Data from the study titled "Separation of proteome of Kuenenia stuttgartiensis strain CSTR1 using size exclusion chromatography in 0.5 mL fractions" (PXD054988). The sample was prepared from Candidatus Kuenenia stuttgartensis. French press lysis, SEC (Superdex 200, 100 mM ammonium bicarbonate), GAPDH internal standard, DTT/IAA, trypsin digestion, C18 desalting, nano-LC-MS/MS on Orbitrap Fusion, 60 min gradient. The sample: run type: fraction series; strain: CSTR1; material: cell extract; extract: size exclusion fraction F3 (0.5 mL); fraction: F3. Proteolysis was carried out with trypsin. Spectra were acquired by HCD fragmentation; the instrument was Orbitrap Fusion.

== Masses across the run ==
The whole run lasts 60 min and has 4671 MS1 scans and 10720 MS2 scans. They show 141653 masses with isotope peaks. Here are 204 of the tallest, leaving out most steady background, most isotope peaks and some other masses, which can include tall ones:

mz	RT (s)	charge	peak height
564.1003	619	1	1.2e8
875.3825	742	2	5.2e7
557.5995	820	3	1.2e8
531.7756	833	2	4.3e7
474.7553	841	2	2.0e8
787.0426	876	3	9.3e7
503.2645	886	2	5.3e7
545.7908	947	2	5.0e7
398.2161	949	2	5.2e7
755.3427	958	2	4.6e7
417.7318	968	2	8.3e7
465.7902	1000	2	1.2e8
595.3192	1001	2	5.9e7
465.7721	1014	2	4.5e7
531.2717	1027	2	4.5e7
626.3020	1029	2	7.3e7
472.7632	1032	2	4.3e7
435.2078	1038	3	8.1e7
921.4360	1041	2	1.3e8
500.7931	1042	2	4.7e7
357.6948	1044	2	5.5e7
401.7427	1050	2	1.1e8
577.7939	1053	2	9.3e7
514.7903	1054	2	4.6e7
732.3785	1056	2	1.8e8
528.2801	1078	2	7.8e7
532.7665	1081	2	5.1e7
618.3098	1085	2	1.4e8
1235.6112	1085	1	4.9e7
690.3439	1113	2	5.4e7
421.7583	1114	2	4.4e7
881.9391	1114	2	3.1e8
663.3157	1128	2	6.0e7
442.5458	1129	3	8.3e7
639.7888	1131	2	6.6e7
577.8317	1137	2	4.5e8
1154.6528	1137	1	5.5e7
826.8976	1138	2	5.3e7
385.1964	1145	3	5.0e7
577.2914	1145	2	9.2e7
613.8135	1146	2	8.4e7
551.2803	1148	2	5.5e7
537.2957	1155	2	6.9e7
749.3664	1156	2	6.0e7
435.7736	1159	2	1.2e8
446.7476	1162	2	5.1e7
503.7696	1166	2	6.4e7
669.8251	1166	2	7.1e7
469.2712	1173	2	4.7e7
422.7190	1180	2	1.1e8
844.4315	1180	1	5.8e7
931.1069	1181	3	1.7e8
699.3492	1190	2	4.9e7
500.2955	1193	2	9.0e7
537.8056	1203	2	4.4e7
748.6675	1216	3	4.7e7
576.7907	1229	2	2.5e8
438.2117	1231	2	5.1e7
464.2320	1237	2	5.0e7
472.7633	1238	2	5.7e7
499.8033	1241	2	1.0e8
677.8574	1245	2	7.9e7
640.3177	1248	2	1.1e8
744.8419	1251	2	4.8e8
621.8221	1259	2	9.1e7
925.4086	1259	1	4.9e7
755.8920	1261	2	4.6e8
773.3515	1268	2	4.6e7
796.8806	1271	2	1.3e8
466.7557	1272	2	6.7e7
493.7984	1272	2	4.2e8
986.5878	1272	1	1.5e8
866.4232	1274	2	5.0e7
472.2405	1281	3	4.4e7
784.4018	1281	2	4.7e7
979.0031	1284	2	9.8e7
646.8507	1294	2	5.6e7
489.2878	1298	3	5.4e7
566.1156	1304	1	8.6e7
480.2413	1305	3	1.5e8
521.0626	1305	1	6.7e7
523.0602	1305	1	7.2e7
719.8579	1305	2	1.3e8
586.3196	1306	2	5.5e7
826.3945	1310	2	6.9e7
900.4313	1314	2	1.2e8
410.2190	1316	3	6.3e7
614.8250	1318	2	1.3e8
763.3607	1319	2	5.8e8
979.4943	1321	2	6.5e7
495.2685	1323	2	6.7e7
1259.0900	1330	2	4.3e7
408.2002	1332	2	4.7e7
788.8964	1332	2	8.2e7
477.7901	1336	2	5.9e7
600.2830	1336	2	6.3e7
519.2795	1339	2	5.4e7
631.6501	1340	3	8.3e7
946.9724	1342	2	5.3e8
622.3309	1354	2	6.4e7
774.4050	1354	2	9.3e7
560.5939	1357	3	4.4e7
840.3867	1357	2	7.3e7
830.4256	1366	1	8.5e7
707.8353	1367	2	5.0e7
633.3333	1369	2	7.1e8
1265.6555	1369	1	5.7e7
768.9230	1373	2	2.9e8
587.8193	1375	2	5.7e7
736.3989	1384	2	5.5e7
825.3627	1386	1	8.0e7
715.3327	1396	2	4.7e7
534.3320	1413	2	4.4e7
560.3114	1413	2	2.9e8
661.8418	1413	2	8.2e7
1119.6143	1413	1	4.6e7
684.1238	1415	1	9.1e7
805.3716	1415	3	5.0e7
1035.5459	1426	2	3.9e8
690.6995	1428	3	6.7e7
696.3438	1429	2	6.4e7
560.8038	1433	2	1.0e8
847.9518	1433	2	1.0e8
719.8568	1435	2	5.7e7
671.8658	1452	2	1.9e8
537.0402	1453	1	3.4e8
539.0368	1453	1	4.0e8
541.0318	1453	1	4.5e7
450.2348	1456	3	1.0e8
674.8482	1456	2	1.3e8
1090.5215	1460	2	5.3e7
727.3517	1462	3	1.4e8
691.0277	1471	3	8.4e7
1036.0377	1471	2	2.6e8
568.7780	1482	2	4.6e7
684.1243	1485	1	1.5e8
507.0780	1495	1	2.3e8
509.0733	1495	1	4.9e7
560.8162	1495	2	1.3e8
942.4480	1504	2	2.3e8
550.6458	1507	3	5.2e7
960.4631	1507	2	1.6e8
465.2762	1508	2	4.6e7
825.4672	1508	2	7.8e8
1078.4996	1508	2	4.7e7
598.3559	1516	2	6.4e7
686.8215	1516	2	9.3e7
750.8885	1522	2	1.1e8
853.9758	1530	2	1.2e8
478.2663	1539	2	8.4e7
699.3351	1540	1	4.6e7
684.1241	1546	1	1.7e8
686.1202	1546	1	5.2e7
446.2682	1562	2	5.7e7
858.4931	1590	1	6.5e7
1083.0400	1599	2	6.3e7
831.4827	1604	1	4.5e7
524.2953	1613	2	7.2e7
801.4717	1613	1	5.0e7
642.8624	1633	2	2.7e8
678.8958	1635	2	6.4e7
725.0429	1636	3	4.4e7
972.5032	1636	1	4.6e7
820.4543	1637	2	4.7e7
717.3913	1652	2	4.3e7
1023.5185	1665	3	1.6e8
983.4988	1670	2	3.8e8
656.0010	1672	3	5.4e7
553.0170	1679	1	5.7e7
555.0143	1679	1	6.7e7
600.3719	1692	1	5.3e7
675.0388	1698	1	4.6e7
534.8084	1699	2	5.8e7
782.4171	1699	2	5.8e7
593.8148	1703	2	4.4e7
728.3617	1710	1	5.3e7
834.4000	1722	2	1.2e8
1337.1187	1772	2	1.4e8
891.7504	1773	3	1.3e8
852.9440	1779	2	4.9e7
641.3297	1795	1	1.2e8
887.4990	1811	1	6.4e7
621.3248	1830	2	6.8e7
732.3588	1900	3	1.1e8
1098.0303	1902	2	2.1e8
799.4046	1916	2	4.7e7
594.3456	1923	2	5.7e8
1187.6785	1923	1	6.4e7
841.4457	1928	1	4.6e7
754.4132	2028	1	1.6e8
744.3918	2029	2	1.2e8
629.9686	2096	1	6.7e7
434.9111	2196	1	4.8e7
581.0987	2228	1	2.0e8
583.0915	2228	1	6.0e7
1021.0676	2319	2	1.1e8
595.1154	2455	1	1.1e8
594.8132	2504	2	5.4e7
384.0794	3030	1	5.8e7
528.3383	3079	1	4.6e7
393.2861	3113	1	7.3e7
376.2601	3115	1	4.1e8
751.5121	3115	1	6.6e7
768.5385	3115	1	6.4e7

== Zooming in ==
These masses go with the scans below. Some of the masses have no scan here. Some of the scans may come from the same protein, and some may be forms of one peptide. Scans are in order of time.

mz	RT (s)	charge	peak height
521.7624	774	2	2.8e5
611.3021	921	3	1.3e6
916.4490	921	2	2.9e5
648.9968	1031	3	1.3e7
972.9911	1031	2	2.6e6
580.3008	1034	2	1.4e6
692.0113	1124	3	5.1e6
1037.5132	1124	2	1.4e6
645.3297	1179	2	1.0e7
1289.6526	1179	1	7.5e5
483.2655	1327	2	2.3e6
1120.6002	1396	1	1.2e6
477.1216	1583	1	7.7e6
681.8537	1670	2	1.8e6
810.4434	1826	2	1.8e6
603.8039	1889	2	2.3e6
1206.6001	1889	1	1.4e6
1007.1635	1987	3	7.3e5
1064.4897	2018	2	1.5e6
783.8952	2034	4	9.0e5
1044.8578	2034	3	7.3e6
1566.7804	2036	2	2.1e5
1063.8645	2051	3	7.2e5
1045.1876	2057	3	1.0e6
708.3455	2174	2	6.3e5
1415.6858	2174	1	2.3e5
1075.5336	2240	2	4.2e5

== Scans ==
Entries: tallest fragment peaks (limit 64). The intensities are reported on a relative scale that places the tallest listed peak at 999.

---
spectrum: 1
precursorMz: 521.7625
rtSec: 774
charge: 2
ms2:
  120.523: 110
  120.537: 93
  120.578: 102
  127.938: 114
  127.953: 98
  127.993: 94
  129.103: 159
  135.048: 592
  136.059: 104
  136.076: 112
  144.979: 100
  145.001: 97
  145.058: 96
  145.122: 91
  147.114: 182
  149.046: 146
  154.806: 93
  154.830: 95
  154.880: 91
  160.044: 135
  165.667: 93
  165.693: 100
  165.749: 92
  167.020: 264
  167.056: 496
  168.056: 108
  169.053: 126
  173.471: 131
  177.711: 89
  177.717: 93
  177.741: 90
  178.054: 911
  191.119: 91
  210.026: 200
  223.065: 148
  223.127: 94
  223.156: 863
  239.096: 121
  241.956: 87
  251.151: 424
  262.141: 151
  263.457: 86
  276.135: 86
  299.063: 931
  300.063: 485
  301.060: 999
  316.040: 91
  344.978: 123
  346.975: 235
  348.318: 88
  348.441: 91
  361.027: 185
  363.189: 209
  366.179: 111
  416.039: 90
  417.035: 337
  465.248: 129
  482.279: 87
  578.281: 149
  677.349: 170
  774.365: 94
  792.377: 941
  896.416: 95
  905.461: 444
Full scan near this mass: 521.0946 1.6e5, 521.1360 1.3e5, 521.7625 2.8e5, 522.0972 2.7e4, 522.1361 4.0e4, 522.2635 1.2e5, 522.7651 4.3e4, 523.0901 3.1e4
Leading candidate: HIDVSQTDK 99%
Peak labels:
mz,ion
147.114,y1
262.141,y2
363.189,y3
578.281,y5
677.349,y6
792.377,y7
905.461,y8
251.151,b2
366.179,b3
465.248,b4
896.416,b8
129.103,y1-18
774.365,y7-18
223.156,a2

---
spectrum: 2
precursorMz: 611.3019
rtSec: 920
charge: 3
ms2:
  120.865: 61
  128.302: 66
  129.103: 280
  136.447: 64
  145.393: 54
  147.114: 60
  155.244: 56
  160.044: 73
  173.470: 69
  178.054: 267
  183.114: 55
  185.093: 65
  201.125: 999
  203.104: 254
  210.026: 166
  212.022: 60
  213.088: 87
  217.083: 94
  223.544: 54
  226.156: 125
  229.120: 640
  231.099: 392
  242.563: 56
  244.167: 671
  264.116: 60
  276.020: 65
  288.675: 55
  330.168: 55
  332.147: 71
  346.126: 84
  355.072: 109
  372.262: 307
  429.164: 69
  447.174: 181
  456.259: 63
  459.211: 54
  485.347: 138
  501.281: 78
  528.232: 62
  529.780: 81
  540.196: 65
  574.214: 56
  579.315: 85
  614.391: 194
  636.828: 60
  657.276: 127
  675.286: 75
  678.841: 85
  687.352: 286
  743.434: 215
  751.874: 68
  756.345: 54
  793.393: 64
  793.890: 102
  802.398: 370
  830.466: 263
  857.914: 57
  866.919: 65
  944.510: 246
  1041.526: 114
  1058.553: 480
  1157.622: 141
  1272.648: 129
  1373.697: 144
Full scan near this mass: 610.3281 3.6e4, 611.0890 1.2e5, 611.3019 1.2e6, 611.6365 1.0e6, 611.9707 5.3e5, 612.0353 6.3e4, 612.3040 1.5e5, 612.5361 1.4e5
Leading candidate: VETETDVNNSEEIKPK 99%
Peak labels:
mz,ion
147.114,y1
244.167,y2
372.262,y3
485.347,y4
614.391,y5
743.434,y6
830.466,y7
944.510,y8
1058.553,y9
529.780,y9(2+)
1157.622,y10
579.315,y10(2+)
1272.648,y11
636.828,y11(2+)
1373.697,y12
687.352,y12(2+)
751.874,y13(2+)
802.398,y14(2+)
866.919,y15(2+)
229.120,b2
330.168,b3
459.211,b4
675.286,b6
129.103,y1-18
226.156,y2-18
1041.526,y9-17
678.841,y12-17(2+)
793.393,y14-18(2+)
793.890,y14-17(2+)
857.914,y15-18(2+)
657.276,b6-18
756.345,b7-18
201.125,a2
203.104,int(ET-28)
213.088,int(ET-18)
217.083,int(TD)
231.099,int(ET)
332.147,int(TET)
346.126,int(ETD)
447.174,int(TETD)

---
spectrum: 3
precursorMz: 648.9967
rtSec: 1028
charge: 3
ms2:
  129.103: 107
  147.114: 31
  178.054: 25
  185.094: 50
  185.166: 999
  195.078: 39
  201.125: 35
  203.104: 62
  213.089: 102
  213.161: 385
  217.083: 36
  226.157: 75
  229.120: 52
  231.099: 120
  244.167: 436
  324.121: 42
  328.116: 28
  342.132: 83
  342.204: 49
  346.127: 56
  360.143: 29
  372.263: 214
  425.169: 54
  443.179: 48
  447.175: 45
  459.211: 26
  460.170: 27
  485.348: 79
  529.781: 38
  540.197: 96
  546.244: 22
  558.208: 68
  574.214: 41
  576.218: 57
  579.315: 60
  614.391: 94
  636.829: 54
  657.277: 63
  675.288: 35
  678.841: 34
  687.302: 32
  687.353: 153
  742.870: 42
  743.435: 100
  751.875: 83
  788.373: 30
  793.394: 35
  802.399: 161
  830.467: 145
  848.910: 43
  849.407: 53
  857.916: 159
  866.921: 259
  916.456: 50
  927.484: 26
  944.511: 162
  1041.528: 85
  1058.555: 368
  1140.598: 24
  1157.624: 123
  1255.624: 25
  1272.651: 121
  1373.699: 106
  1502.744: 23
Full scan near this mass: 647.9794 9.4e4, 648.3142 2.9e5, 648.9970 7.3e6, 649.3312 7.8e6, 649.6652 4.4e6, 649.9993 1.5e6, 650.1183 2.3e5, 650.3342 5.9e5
Against scan 2, this peptide measures about 113.08 Da heavier. The peaks in common include scan 2's y10(2+), y11, y11(2+), y12, y12(2+), y13(2+), y14(2+) and y15(2+). Moved by the same mass: scan 2's b2 to 342.204 (b3 here), b6 to 788.373 (b7 here).
Leading candidate: LVETETDVNNSEEIKPK 99%
Peak labels:
mz,ion
147.114,y1
244.167,y2
372.263,y3
485.348,y4
614.391,y5
743.435,y6
830.467,y7
944.511,y8
1058.555,y9
529.781,y9(2+)
1157.624,y10
579.315,y10(2+)
1272.651,y11
636.829,y11(2+)
1373.699,y12
687.353,y12(2+)
1502.744,y13
751.875,y13(2+)
802.399,y14(2+)
866.921,y15(2+)
916.456,y16(2+)
213.161,b2
342.204,b3
788.373,b7
129.103,y1-18
226.157,y2-18
927.484,y8-17
1041.528,y9-17
1140.598,y10-17
1255.624,y11-17
678.841,y12-17(2+)
742.870,y13-18(2+)
793.394,y14-18(2+)
857.916,y15-18(2+)
185.166,a2
201.125,int(VE-28)
203.104,int(ET-28)
213.089,int(ET-18)
217.083,int(TD)
229.120,int(VE)
231.099,int(ET)
328.116,int(ETD-18)
342.132,int(ETE-18)
346.127,int(ETD)
360.143,int(ETE)
447.175,int(TETD)
459.211,int(VETE)
460.170,int(NSEE)

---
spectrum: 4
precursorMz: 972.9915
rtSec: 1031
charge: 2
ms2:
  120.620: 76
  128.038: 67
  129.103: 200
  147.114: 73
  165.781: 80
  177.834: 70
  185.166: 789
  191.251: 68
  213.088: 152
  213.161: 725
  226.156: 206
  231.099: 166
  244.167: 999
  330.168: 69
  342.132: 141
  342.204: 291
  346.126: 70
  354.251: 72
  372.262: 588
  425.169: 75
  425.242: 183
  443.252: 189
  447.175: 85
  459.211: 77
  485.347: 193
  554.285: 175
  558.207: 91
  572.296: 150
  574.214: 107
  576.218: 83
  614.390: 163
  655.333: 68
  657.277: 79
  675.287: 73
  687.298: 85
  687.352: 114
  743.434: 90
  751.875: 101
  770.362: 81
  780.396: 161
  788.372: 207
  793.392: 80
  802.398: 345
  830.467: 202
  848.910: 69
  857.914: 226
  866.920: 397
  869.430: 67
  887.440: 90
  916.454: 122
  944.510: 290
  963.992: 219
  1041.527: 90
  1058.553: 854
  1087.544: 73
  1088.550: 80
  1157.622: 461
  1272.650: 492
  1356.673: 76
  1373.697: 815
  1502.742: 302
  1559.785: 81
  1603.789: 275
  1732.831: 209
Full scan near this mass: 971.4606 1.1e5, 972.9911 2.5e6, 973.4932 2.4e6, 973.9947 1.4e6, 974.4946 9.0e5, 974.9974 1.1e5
The same neutral mass as scan 3, at another charge and at about the same time. Recurring here: scan 3's y11, y12, y12(2+), y13, y13(2+), y14(2+), y15(2+) and y16(2+).
Leading candidate: LVETETDVNNSEEIKPK 99%
Peak labels:
mz,ion
147.114,y1
244.167,y2
372.262,y3
485.347,y4
614.390,y5
743.434,y6
830.467,y7
944.510,y8
1058.553,y9
1157.622,y10
1272.650,y11
1373.697,y12
687.352,y12(2+)
1502.742,y13
751.875,y13(2+)
1603.789,y14
802.398,y14(2+)
1732.831,y15
866.920,y15(2+)
916.454,y16(2+)
213.161,b2
342.204,b3
443.252,b4
572.296,b5
788.372,b7
887.440,b8
129.103,y1-18
226.156,y2-18
354.251,y3-18
1041.527,y9-17
1356.673,y12-17
793.392,y14-18(2+)
857.914,y15-18(2+)
425.242,b4-18
554.285,b5-18
655.333,b6-18
770.362,b7-18
869.430,b8-18
185.166,a2
963.992,prec-18(2+)
213.088,int(ET-18)
231.099,int(ET)
330.168,int(VET)
346.126,int(ETD)
447.175,int(TETD)
459.211,int(VETE)

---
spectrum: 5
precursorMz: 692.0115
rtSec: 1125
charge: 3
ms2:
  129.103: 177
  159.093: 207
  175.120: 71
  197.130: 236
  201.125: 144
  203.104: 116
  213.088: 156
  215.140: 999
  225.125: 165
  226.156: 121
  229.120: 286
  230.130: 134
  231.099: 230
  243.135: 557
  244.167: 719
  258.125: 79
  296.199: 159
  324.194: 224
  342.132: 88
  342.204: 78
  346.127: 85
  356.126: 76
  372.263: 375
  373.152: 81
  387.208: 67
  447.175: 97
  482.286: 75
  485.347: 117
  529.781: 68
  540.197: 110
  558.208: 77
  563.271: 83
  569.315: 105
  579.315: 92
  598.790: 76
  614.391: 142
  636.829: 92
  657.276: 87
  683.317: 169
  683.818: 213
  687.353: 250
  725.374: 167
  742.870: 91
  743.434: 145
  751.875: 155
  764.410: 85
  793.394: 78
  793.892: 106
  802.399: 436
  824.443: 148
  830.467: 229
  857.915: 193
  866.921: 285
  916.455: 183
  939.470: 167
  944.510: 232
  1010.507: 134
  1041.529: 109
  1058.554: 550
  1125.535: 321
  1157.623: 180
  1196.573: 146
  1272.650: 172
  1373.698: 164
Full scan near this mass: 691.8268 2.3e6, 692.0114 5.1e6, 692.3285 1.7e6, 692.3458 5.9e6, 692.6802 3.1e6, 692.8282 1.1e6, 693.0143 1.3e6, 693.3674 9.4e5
Relative to scan 4, the neutral mass is about 129.04 Da heavier. The peaks in common include that scan's y9, y10, y11, y12, y12(2+), y13(2+), y15(2+) and y16(2+). Shifted by that mass: scan 4's b2 to 342.204 (b3 here).
Leading candidate: ELVETETDVNNSEEIKPK 99%
Peak labels:
mz,ion
244.167,y2
372.263,y3
485.347,y4
614.391,y5
743.434,y6
830.467,y7
944.510,y8
1058.554,y9
529.781,y9(2+)
1157.623,y10
579.315,y10(2+)
1272.650,y11
636.829,y11(2+)
1373.698,y12
687.353,y12(2+)
751.875,y13(2+)
866.921,y15(2+)
916.455,y16(2+)
243.135,b2
342.204,b3
129.103,y1-18
226.156,y2-18
1041.529,y9-17
742.870,y13-18(2+)
793.394,y14-18(2+)
793.892,y14-17(2+)
857.915,y15-18(2+)
225.125,b2-18
324.194,b3-18
215.140,a2
201.125,int(VE-28)
203.104,int(ET-28)
213.088,int(ET-18)
229.120,int(VE)
231.099,int(ET)
346.127,int(ETD)
447.175,int(TETD)

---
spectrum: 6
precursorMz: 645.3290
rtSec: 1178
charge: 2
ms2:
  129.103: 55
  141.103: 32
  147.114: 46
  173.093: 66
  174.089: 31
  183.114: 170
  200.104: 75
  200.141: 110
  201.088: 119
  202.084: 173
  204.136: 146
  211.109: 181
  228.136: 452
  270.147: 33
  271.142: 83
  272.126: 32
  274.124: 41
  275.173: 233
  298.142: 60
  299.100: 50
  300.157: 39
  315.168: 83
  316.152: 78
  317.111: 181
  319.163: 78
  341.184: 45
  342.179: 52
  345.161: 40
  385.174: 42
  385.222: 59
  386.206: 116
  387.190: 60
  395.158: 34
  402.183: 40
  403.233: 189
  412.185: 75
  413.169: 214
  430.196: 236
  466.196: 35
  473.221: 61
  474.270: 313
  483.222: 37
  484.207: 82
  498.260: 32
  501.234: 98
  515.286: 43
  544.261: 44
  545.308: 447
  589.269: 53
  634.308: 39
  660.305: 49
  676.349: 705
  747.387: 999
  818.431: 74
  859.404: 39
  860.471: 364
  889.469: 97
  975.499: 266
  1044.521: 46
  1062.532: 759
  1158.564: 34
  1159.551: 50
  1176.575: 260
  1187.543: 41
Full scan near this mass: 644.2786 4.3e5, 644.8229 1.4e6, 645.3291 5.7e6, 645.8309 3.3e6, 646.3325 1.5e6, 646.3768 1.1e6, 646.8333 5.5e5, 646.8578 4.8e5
Leading candidate: INSDLAMAAQAGK 99%
Peak labels:
mz,ion
147.114,y1
204.136,y2
275.173,y3
403.233,y4
474.270,y5
545.308,y6
676.349,y7
747.387,y8
860.471,y9
975.499,y10
1062.532,y11
1176.575,y12
228.136,b2
315.168,b3
430.196,b4
129.103,y1-18
385.222,y4-18
386.206,y4-17
1044.521,y11-18
1158.564,y12-18
1159.551,y12-17
211.109,b2-17
298.142,b3-17
412.185,b4-18
413.169,b4-17
200.141,a2
174.089,int(NS-28)
200.104,int(AQ)
202.084,int(NS)
271.142,int(AAQ)
274.124,int(AMA)
299.100,int(NSD-18)
300.157,int(DLA)
316.152,int(SDL)
317.111,int(NSD)
342.179,int(AAQA)
345.161,int(AMAA)
387.190,int(SDLA)
402.183,int(MAAQ)

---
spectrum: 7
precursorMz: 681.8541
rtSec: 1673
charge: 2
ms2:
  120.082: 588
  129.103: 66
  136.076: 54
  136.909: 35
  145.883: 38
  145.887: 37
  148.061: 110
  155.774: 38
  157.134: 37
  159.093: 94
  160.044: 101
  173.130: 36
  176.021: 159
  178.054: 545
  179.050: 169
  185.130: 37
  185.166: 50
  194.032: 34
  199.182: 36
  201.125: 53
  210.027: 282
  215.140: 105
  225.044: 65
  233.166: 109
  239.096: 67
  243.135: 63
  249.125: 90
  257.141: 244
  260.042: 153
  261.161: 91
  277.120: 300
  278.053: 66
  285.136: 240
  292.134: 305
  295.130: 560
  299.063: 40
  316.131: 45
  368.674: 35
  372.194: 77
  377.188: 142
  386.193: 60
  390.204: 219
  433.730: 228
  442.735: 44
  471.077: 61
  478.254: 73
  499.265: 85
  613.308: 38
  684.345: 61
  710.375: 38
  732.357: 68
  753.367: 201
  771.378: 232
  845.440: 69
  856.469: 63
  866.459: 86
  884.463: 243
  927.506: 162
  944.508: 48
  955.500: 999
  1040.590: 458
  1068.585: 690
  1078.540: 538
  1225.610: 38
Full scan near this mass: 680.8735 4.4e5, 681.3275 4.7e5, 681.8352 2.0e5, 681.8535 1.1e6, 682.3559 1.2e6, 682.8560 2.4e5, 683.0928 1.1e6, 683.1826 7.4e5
Leading candidate: RLNDNASLAIFE 99%
Peak labels:
mz,ion
148.061,y1
295.130,y2
499.265,b4
613.308,b5
684.345,b6
771.378,b7
386.193,b7(2+)
884.463,b8
442.735,b8(2+)
955.500,b9
478.254,b9(2+)
1068.585,b10
277.120,y2-18
390.204,y3-18
753.367,b7-18
377.188,b7-18(2+)
866.459,b8-18
433.730,b8-18(2+)
856.469,a8
927.506,a9
1040.590,a10
157.134,int(LA-28)
173.130,int(SL-28)
185.130,int(LA)
201.125,int(SL)
233.166,int(IF-28)
261.161,int(IF)
120.082,Imm-F

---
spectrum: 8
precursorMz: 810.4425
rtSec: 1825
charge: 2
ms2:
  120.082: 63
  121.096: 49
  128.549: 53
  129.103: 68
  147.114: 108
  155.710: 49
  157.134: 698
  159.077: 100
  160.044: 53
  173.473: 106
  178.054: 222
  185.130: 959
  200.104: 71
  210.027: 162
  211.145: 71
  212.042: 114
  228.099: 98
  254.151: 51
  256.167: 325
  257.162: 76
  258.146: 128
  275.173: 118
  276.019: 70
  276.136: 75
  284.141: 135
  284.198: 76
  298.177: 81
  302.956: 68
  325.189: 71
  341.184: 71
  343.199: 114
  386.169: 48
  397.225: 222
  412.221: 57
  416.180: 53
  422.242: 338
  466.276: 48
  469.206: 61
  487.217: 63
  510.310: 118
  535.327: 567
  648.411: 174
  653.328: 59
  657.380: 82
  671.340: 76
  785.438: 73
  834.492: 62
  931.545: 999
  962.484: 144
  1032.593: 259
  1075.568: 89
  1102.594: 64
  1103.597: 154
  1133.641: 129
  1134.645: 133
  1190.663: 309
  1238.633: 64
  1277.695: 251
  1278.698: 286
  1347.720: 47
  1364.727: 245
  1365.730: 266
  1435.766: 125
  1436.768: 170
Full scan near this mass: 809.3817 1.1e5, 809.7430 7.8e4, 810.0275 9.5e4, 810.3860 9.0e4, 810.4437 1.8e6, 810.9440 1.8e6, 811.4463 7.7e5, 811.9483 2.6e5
Leading candidate: ALASSGTTPWILFQK 99%
Peak labels:
mz,ion
147.114,y1
275.173,y2
422.242,y3
535.327,y4
648.411,y5
834.492,y6
931.545,y7
466.276,y7(2+)
1032.593,y8
1133.641,y9
1190.663,y10
1277.695,y11
1364.727,y12
1435.766,y13
185.130,b2
256.167,b3
343.199,b4
129.103,y1-18
257.162,y2-18
258.146,y2-17
325.189,b4-18
412.221,b5-18
671.340,b8-18
157.134,a2
159.077,int(AS)
276.136,int(FQ)
284.141,int(PW)
397.225,int(PWI)
510.310,int(PWIL)
657.380,int(PWILF)
785.438,int(PWILFQ)
120.082,Imm-F
1134.645,y9 iso1
1278.698,y11 iso1
1365.730,y12 iso1
1436.768,y13 iso1

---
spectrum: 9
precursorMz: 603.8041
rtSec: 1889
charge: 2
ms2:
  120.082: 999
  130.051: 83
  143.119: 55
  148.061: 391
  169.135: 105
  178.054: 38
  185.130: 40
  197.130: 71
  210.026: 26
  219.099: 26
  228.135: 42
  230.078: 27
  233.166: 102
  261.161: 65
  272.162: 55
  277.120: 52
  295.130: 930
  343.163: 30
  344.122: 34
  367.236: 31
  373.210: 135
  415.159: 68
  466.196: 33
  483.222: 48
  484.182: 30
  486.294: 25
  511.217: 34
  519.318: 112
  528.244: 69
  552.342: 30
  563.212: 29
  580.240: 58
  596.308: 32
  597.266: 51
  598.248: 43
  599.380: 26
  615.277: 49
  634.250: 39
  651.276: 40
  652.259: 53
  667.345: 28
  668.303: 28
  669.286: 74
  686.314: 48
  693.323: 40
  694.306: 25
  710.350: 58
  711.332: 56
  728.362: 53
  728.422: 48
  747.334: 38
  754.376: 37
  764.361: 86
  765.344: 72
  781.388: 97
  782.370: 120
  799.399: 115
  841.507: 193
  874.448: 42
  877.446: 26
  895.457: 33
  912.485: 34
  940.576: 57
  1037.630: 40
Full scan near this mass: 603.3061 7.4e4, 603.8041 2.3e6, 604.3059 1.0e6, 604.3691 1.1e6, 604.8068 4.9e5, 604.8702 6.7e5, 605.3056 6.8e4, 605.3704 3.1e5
Compared with scan 7, this peptide measures about 156.10 Da lighter. The peaks in common include that scan's y1 and y2. Moved by the same mass: that scan's b4 to 343.163 (b3 here), b6 to 528.244 (b5 here), b7 to 615.277 (b6 here), b8 to 728.362 (b7 here), b9 to 799.399 (b8 here).
Leading candidate: LNDNASLAIFE 99%
Peak labels:
mz,ion
148.061,y1
295.130,y2
228.135,b2
343.163,b3
528.244,b5
615.277,b6
728.362,b7
799.399,b8
912.485,b9
130.051,y1-18
277.120,y2-18
511.217,b5-17
597.266,b6-18
598.248,b6-17
710.350,b7-18
711.332,b7-17
781.388,b8-18
782.370,b8-17
895.457,b9-17
185.130,int(LA)
230.078,int(ND)
233.166,int(IF-28)
261.161,int(IF)
272.162,int(ASL)
344.122,int(NDN)
415.159,int(NDNA)
120.082,Imm-F

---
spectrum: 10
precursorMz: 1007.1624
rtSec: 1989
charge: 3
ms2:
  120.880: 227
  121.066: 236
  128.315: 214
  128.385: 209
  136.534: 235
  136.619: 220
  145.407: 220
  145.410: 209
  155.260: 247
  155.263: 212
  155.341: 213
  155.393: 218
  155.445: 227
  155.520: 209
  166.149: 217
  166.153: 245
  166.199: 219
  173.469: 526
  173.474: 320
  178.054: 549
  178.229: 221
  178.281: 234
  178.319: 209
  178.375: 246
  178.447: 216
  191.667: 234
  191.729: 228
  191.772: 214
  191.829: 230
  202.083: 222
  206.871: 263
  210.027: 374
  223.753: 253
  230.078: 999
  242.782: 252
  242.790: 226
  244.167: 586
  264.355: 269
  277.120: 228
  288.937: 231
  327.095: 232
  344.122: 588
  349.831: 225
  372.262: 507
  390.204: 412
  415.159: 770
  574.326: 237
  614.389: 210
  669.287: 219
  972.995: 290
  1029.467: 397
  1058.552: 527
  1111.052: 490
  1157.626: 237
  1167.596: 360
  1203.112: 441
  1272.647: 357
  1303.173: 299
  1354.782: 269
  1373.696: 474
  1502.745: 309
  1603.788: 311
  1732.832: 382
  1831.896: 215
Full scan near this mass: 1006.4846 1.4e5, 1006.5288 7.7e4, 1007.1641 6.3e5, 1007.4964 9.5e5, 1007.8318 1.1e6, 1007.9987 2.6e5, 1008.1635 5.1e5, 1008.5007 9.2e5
Relative to scan 5, the neutral mass is about 945.45 Da heavier. Shared peaks include scan 5's y2, y3, y5, y9, y10, y11 and y12.
Leading candidate: NDNASLAIFELVETETDVNNSEEIKPK 99%
Peak labels:
mz,ion
244.167,y2
372.262,y3
614.389,y5
1058.552,y9
1157.626,y10
1272.647,y11
1373.696,y12
1502.745,y13
1603.788,y14
1732.832,y15
1831.896,y16
972.995,y17(2+)
1111.052,y19(2+)
1167.596,y20(2+)
1203.112,y21(2+)
1303.173,y23(2+)
230.078,b2
344.122,b3
415.159,b4
327.095,b3-17
669.287,b7-17
202.083,a2
277.120,int(FE)
390.204,int(IFE)

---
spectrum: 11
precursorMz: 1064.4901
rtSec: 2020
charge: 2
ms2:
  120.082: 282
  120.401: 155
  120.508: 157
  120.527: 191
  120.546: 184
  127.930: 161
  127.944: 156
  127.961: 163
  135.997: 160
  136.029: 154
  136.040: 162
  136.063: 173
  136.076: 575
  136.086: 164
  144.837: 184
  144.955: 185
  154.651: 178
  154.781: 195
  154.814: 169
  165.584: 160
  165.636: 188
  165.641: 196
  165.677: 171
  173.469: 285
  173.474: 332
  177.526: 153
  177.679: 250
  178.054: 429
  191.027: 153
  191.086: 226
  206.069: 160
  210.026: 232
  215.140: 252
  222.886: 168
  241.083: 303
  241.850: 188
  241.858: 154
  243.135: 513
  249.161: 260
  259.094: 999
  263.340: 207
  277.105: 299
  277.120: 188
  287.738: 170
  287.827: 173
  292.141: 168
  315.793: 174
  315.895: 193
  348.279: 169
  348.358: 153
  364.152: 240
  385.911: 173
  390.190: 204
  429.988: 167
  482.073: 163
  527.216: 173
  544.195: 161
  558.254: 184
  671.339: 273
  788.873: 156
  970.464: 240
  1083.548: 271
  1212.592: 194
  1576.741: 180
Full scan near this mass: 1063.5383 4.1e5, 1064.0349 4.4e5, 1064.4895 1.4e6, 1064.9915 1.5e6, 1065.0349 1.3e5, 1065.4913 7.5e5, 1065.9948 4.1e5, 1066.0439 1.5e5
Leading candidate: DKNEALNNAIESFEYIEE 90%
Peak labels:
mz,ion
277.105,y2
390.190,y3
558.254,b5
671.339,b6
970.464,b9
1083.548,b10
1212.592,b11
259.094,y2-18
364.152,int(ESF)
527.216,int(SFEY)
120.082,Imm-F
136.076,Imm-Y

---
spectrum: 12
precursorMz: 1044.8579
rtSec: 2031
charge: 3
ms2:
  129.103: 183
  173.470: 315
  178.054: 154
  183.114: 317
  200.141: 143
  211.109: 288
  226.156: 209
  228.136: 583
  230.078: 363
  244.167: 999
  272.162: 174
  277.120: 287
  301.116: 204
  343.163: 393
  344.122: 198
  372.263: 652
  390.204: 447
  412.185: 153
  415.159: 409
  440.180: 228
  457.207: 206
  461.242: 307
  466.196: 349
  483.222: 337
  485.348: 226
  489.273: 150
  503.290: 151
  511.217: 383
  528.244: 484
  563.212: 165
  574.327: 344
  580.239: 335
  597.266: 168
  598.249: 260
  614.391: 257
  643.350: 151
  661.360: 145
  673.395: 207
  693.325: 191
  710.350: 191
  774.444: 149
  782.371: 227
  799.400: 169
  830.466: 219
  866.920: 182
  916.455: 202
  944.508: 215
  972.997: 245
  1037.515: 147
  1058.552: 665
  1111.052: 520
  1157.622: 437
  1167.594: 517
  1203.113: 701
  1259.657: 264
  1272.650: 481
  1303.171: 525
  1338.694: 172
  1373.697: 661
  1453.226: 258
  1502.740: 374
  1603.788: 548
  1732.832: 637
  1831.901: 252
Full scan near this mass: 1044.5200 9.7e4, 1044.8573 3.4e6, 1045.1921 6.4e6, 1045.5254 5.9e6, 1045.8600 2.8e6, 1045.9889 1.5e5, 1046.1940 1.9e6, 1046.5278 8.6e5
Compared with scan 10, this peptide measures about 113.09 Da heavier. Shared peaks include that scan's y14, y15, y16, y17(2+), y19(2+), y20(2+), y21(2+) and y23(2+). Shifted by that mass: scan 10's b2 to 343.163 (b3 here), b3 to 457.207 (b4 here), b4 to 528.244 (b5 here).
Leading candidate: LNDNASLAIFELVETETDVNNSEEIKPK 99%
Peak labels:
mz,ion
244.167,y2
372.263,y3
485.348,y4
614.391,y5
830.466,y7
944.508,y8
1058.552,y9
1157.622,y10
1272.650,y11
1373.697,y12
1502.740,y13
1603.788,y14
1732.832,y15
866.920,y15(2+)
1831.901,y16
916.455,y16(2+)
972.997,y17(2+)
1037.515,y18(2+)
1111.052,y19(2+)
1167.594,y20(2+)
1203.113,y21(2+)
1259.657,y22(2+)
1303.171,y23(2+)
1338.694,y24(2+)
1453.226,y26(2+)
228.136,b2
343.163,b3
457.207,b4
528.244,b5
799.400,b8
129.103,y1-18
226.156,y2-18
211.109,b2-17
440.180,b4-17
511.217,b5-17
597.266,b6-18
598.249,b6-17
710.350,b7-18
782.371,b8-17
200.141,a2
230.078,int(ND)
272.162,int(ASL)
277.120,int(FE)
301.116,int(DNA)
344.122,int(NDN)
390.204,int(IFE)
415.159,int(NDNA)
461.242,int(AIFE)
489.273,int(FELV)
503.290,int(IFEL)

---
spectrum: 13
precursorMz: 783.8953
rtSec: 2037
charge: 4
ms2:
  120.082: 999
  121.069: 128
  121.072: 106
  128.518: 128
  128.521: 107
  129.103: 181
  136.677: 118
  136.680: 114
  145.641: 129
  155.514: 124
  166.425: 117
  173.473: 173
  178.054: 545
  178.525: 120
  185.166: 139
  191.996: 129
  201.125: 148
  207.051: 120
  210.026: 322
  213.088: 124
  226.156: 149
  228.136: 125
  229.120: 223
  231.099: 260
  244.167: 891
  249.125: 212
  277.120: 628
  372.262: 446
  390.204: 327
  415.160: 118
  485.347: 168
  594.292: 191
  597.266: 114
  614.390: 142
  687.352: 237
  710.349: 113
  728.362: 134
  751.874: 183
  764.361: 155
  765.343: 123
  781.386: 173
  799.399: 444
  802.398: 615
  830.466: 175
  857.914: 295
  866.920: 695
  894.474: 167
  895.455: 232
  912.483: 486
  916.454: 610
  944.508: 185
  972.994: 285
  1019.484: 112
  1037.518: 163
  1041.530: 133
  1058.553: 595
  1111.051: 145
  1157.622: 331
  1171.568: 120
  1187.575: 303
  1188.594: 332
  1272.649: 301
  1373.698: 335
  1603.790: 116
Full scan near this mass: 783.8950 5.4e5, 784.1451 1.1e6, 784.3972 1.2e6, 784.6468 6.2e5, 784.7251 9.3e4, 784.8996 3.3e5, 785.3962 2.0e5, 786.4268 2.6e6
The same neutral mass as scan 12, at another charge and at about the same time. Shared peaks include that scan's y11, y12, y14, y15(2+), y16(2+), y17(2+), y18(2+) and y19(2+).
Leading candidate: LNDNASLAIFELVETETDVNNSEEIKPK 99%
Peak labels:
mz,ion
244.167,y2
372.262,y3
485.347,y4
614.390,y5
830.466,y7
944.508,y8
1058.553,y9
1157.622,y10
1272.649,y11
1373.698,y12
687.352,y12(2+)
751.874,y13(2+)
1603.790,y14
802.398,y14(2+)
866.920,y15(2+)
916.454,y16(2+)
972.994,y17(2+)
1037.518,y18(2+)
1111.051,y19(2+)
228.136,b2
728.362,b7
799.399,b8
912.483,b9
1188.594,b11
129.103,y1-18
226.156,y2-18
857.914,y15-18(2+)
597.266,b6-18
710.349,b7-18
781.386,b8-18
894.474,b9-18
895.455,b9-17
1171.568,b11-17
201.125,int(SL)
213.088,int(ET-18)
229.120,int(VE)
231.099,int(ET)
249.125,int(FE-28)
277.120,int(FE)
390.204,int(IFE)
415.160,int(NDNA)
120.082,Imm-F

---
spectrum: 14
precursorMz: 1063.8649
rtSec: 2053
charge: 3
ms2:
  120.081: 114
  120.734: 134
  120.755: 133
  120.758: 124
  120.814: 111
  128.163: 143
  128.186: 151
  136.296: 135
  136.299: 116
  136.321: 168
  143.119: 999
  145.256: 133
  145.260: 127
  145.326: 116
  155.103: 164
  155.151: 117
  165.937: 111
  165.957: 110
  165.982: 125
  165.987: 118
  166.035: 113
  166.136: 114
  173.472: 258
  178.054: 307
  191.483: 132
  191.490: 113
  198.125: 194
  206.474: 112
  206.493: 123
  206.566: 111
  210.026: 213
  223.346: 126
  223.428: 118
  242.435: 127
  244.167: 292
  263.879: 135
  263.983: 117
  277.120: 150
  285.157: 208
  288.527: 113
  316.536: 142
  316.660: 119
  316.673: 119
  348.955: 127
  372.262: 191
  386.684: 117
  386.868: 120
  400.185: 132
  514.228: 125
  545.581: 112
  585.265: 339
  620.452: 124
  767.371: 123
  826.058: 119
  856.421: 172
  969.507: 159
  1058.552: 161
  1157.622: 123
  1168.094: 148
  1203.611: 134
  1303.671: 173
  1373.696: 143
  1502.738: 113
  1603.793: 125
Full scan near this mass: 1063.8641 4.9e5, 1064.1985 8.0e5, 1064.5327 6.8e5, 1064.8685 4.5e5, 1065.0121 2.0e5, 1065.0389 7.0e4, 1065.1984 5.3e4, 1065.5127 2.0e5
Leading candidate: (+57.02)-LNDNASLAIFELVETETDVNNSEEIKPK 40%
Peak labels:
mz,ion
244.167,y2
372.262,y3
1058.552,y9
1157.622,y10
1373.696,y12
1502.738,y13
1603.793,y14
285.157,b2
400.185,b3
514.228,b4
585.265,b5
856.421,b8
969.507,b9
767.371,b7-18
143.119,a1
120.081,Imm-F

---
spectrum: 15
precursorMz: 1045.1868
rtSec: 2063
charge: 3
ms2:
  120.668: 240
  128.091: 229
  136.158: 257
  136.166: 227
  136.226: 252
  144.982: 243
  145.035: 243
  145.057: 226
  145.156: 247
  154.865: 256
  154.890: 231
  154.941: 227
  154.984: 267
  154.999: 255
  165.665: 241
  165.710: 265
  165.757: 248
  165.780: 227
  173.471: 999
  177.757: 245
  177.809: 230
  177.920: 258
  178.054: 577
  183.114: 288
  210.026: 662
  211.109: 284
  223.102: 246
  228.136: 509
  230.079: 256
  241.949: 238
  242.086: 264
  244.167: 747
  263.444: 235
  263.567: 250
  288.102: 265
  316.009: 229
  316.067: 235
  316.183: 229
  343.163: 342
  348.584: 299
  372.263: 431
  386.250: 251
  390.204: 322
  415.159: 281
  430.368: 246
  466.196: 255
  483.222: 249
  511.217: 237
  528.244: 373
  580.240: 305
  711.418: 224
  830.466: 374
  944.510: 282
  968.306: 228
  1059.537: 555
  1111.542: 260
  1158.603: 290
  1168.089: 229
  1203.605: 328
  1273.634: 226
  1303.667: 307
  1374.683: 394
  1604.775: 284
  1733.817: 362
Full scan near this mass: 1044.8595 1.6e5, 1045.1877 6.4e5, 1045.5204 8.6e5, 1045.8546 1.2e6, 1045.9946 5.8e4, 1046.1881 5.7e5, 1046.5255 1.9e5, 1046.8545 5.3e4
Relative to scan 13, the neutral mass is about 0.99 Da heavier. Recurring here: scan 13's b2, y2, y3, y7 and y8. Shifted by that mass, divided by the ion's charge: that scan's y10 to 1158.603, y11 to 1273.634, y12 to 1374.683, y14 to 1604.775, y19(2+) to 1111.542.
Leading candidate: LNDNASLAIFELVETETDVN(+0.98)NSEEIKPK 85% / LNDNASLAIFELVETETDVNN(+0.98)SEEIKPK 10%
The doubt is over which residue is modified.
Peak labels for the leading candidate:
mz,ion
244.167,y2
372.263,y3
830.466,y7
944.510,y8
1158.603,y10
1273.634,y11
1374.683,y12
1604.775,y14
1733.817,y15
1111.542,y19(2+)
1168.089,y20(2+)
1203.605,y21(2+)
1303.667,y23(2+)
228.136,b2
343.163,b3
528.244,b5
211.109,b2-17
511.217,b5-17
390.204,int(IFE)
415.159,int(NDNA)

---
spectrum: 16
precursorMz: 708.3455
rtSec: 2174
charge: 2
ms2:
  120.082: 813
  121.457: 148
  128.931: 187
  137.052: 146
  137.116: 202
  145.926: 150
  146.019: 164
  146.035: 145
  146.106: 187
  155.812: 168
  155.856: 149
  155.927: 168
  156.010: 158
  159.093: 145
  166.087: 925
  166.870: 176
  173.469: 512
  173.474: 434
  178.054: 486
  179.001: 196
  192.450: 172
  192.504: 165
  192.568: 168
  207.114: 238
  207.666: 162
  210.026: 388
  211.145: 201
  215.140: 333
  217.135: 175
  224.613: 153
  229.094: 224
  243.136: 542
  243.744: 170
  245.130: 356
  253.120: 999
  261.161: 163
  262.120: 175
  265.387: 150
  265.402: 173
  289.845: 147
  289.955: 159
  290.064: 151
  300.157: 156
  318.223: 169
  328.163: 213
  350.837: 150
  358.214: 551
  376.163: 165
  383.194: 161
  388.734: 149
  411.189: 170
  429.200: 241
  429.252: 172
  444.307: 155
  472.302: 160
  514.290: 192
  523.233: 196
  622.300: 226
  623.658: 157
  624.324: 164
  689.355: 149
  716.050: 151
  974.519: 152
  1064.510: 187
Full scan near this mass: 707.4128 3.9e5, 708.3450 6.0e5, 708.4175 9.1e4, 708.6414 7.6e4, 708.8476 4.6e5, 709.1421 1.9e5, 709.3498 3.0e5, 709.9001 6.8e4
Leading candidate: IEEGIFFNNVSF 99%
Peak labels:
mz,ion
166.087,y1
253.120,y2
243.136,b2
429.200,b4
689.355,b6
1064.510,b9
411.189,b4-18
215.140,a2
300.157,int(EGI)
328.163,int(NNV)
376.163,int(FNN)
523.233,int(FFNN)
120.082,Imm-F

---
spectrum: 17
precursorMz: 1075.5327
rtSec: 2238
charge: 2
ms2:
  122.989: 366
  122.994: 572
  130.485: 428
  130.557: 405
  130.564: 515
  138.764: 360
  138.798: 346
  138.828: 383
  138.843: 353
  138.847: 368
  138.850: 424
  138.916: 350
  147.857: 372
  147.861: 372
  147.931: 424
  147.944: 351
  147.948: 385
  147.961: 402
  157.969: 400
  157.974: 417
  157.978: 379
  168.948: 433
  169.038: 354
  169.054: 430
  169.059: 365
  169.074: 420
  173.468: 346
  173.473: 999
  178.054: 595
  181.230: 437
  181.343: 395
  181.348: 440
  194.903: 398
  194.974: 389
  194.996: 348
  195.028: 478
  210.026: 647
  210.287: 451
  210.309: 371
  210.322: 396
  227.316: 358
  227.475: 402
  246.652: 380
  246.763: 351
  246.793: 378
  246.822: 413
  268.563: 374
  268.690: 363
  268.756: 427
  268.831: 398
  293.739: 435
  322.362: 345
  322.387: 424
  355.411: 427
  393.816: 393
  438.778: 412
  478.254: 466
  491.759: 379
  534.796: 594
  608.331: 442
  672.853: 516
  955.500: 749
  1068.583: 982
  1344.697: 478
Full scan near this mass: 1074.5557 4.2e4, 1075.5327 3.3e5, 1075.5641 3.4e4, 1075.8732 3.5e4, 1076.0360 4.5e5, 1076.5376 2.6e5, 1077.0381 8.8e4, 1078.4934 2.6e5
Leading candidate: none found

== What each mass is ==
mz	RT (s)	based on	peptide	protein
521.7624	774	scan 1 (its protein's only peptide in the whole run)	HIDVSQTDK	fabG (rests on one peptide)
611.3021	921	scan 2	VETETDVNNSEEIKPK	rplQ
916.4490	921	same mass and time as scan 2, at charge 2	VETETDVNNSEEIKPK	rplQ
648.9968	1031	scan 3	LVETETDVNNSEEIKPK	rplQ
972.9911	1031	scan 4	LVETETDVNNSEEIKPK	rplQ
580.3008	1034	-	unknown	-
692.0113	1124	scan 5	ELVETETDVNNSEEIKPK	rplQ
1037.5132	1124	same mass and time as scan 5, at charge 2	ELVETETDVNNSEEIKPK	rplQ
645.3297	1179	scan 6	INSDLAMAAQAGK	Uncharacterized protein (Q1Q690)
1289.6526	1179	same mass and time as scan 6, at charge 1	INSDLAMAAQAGK	Uncharacterized protein (Q1Q690)
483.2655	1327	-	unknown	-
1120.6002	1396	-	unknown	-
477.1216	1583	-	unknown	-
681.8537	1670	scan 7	RLNDNASLAIFE	rplQ
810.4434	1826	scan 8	ALASSGTTPWILFQK	Uncharacterized protein (Q1Q690)
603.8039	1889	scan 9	LNDNASLAIFE	rplQ
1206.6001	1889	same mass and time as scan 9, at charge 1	LNDNASLAIFE	rplQ
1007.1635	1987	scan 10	NDNASLAIFELVETETDVNNSEEIKPK	rplQ
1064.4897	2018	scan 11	DKNEALNNAIESFEYIEE	Uncharacterized protein (Q1Q690)
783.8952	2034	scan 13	LNDNASLAIFELVETETDVNNSEEIKPK	rplQ
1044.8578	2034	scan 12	LNDNASLAIFELVETETDVNNSEEIKPK	rplQ
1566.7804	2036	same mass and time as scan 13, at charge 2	LNDNASLAIFELVETETDVNNSEEIKPK	rplQ
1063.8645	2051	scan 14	(+57.02)-LNDNASLAIFELVETETDVNNSEEIKPK (only a guess)	rplQ, if the peptide is right
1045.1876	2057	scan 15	LNDNASLAIFELVETETDVN(+0.98)NSEEIKPK (site uncertain)	rplQ
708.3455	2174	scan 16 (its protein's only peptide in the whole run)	IEEGIFFNNVSF	msbA (rests on one peptide)
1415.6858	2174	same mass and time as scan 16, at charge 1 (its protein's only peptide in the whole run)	IEEGIFFNNVSF	msbA (rests on one peptide)
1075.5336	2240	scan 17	unknown	-

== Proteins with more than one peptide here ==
- Scans 2, 3, 4, 5, 7, 9, 10, 12, 13 and 15: 7 peptides of 50S ribosomal protein L17 (rplQ, Q1Q167, Kuenenia stuttgartiensis). These scans cover residues 154-182 of its 191 residues. Scan 14 may belong here too.
- Scans 6, 8 and 11: 3 peptides of Uncharacterized protein (kuste2346, Q1Q690, Kuenenia stuttgartiensis). These scans cover residues 62-74 and 78-110 of its 224 residues.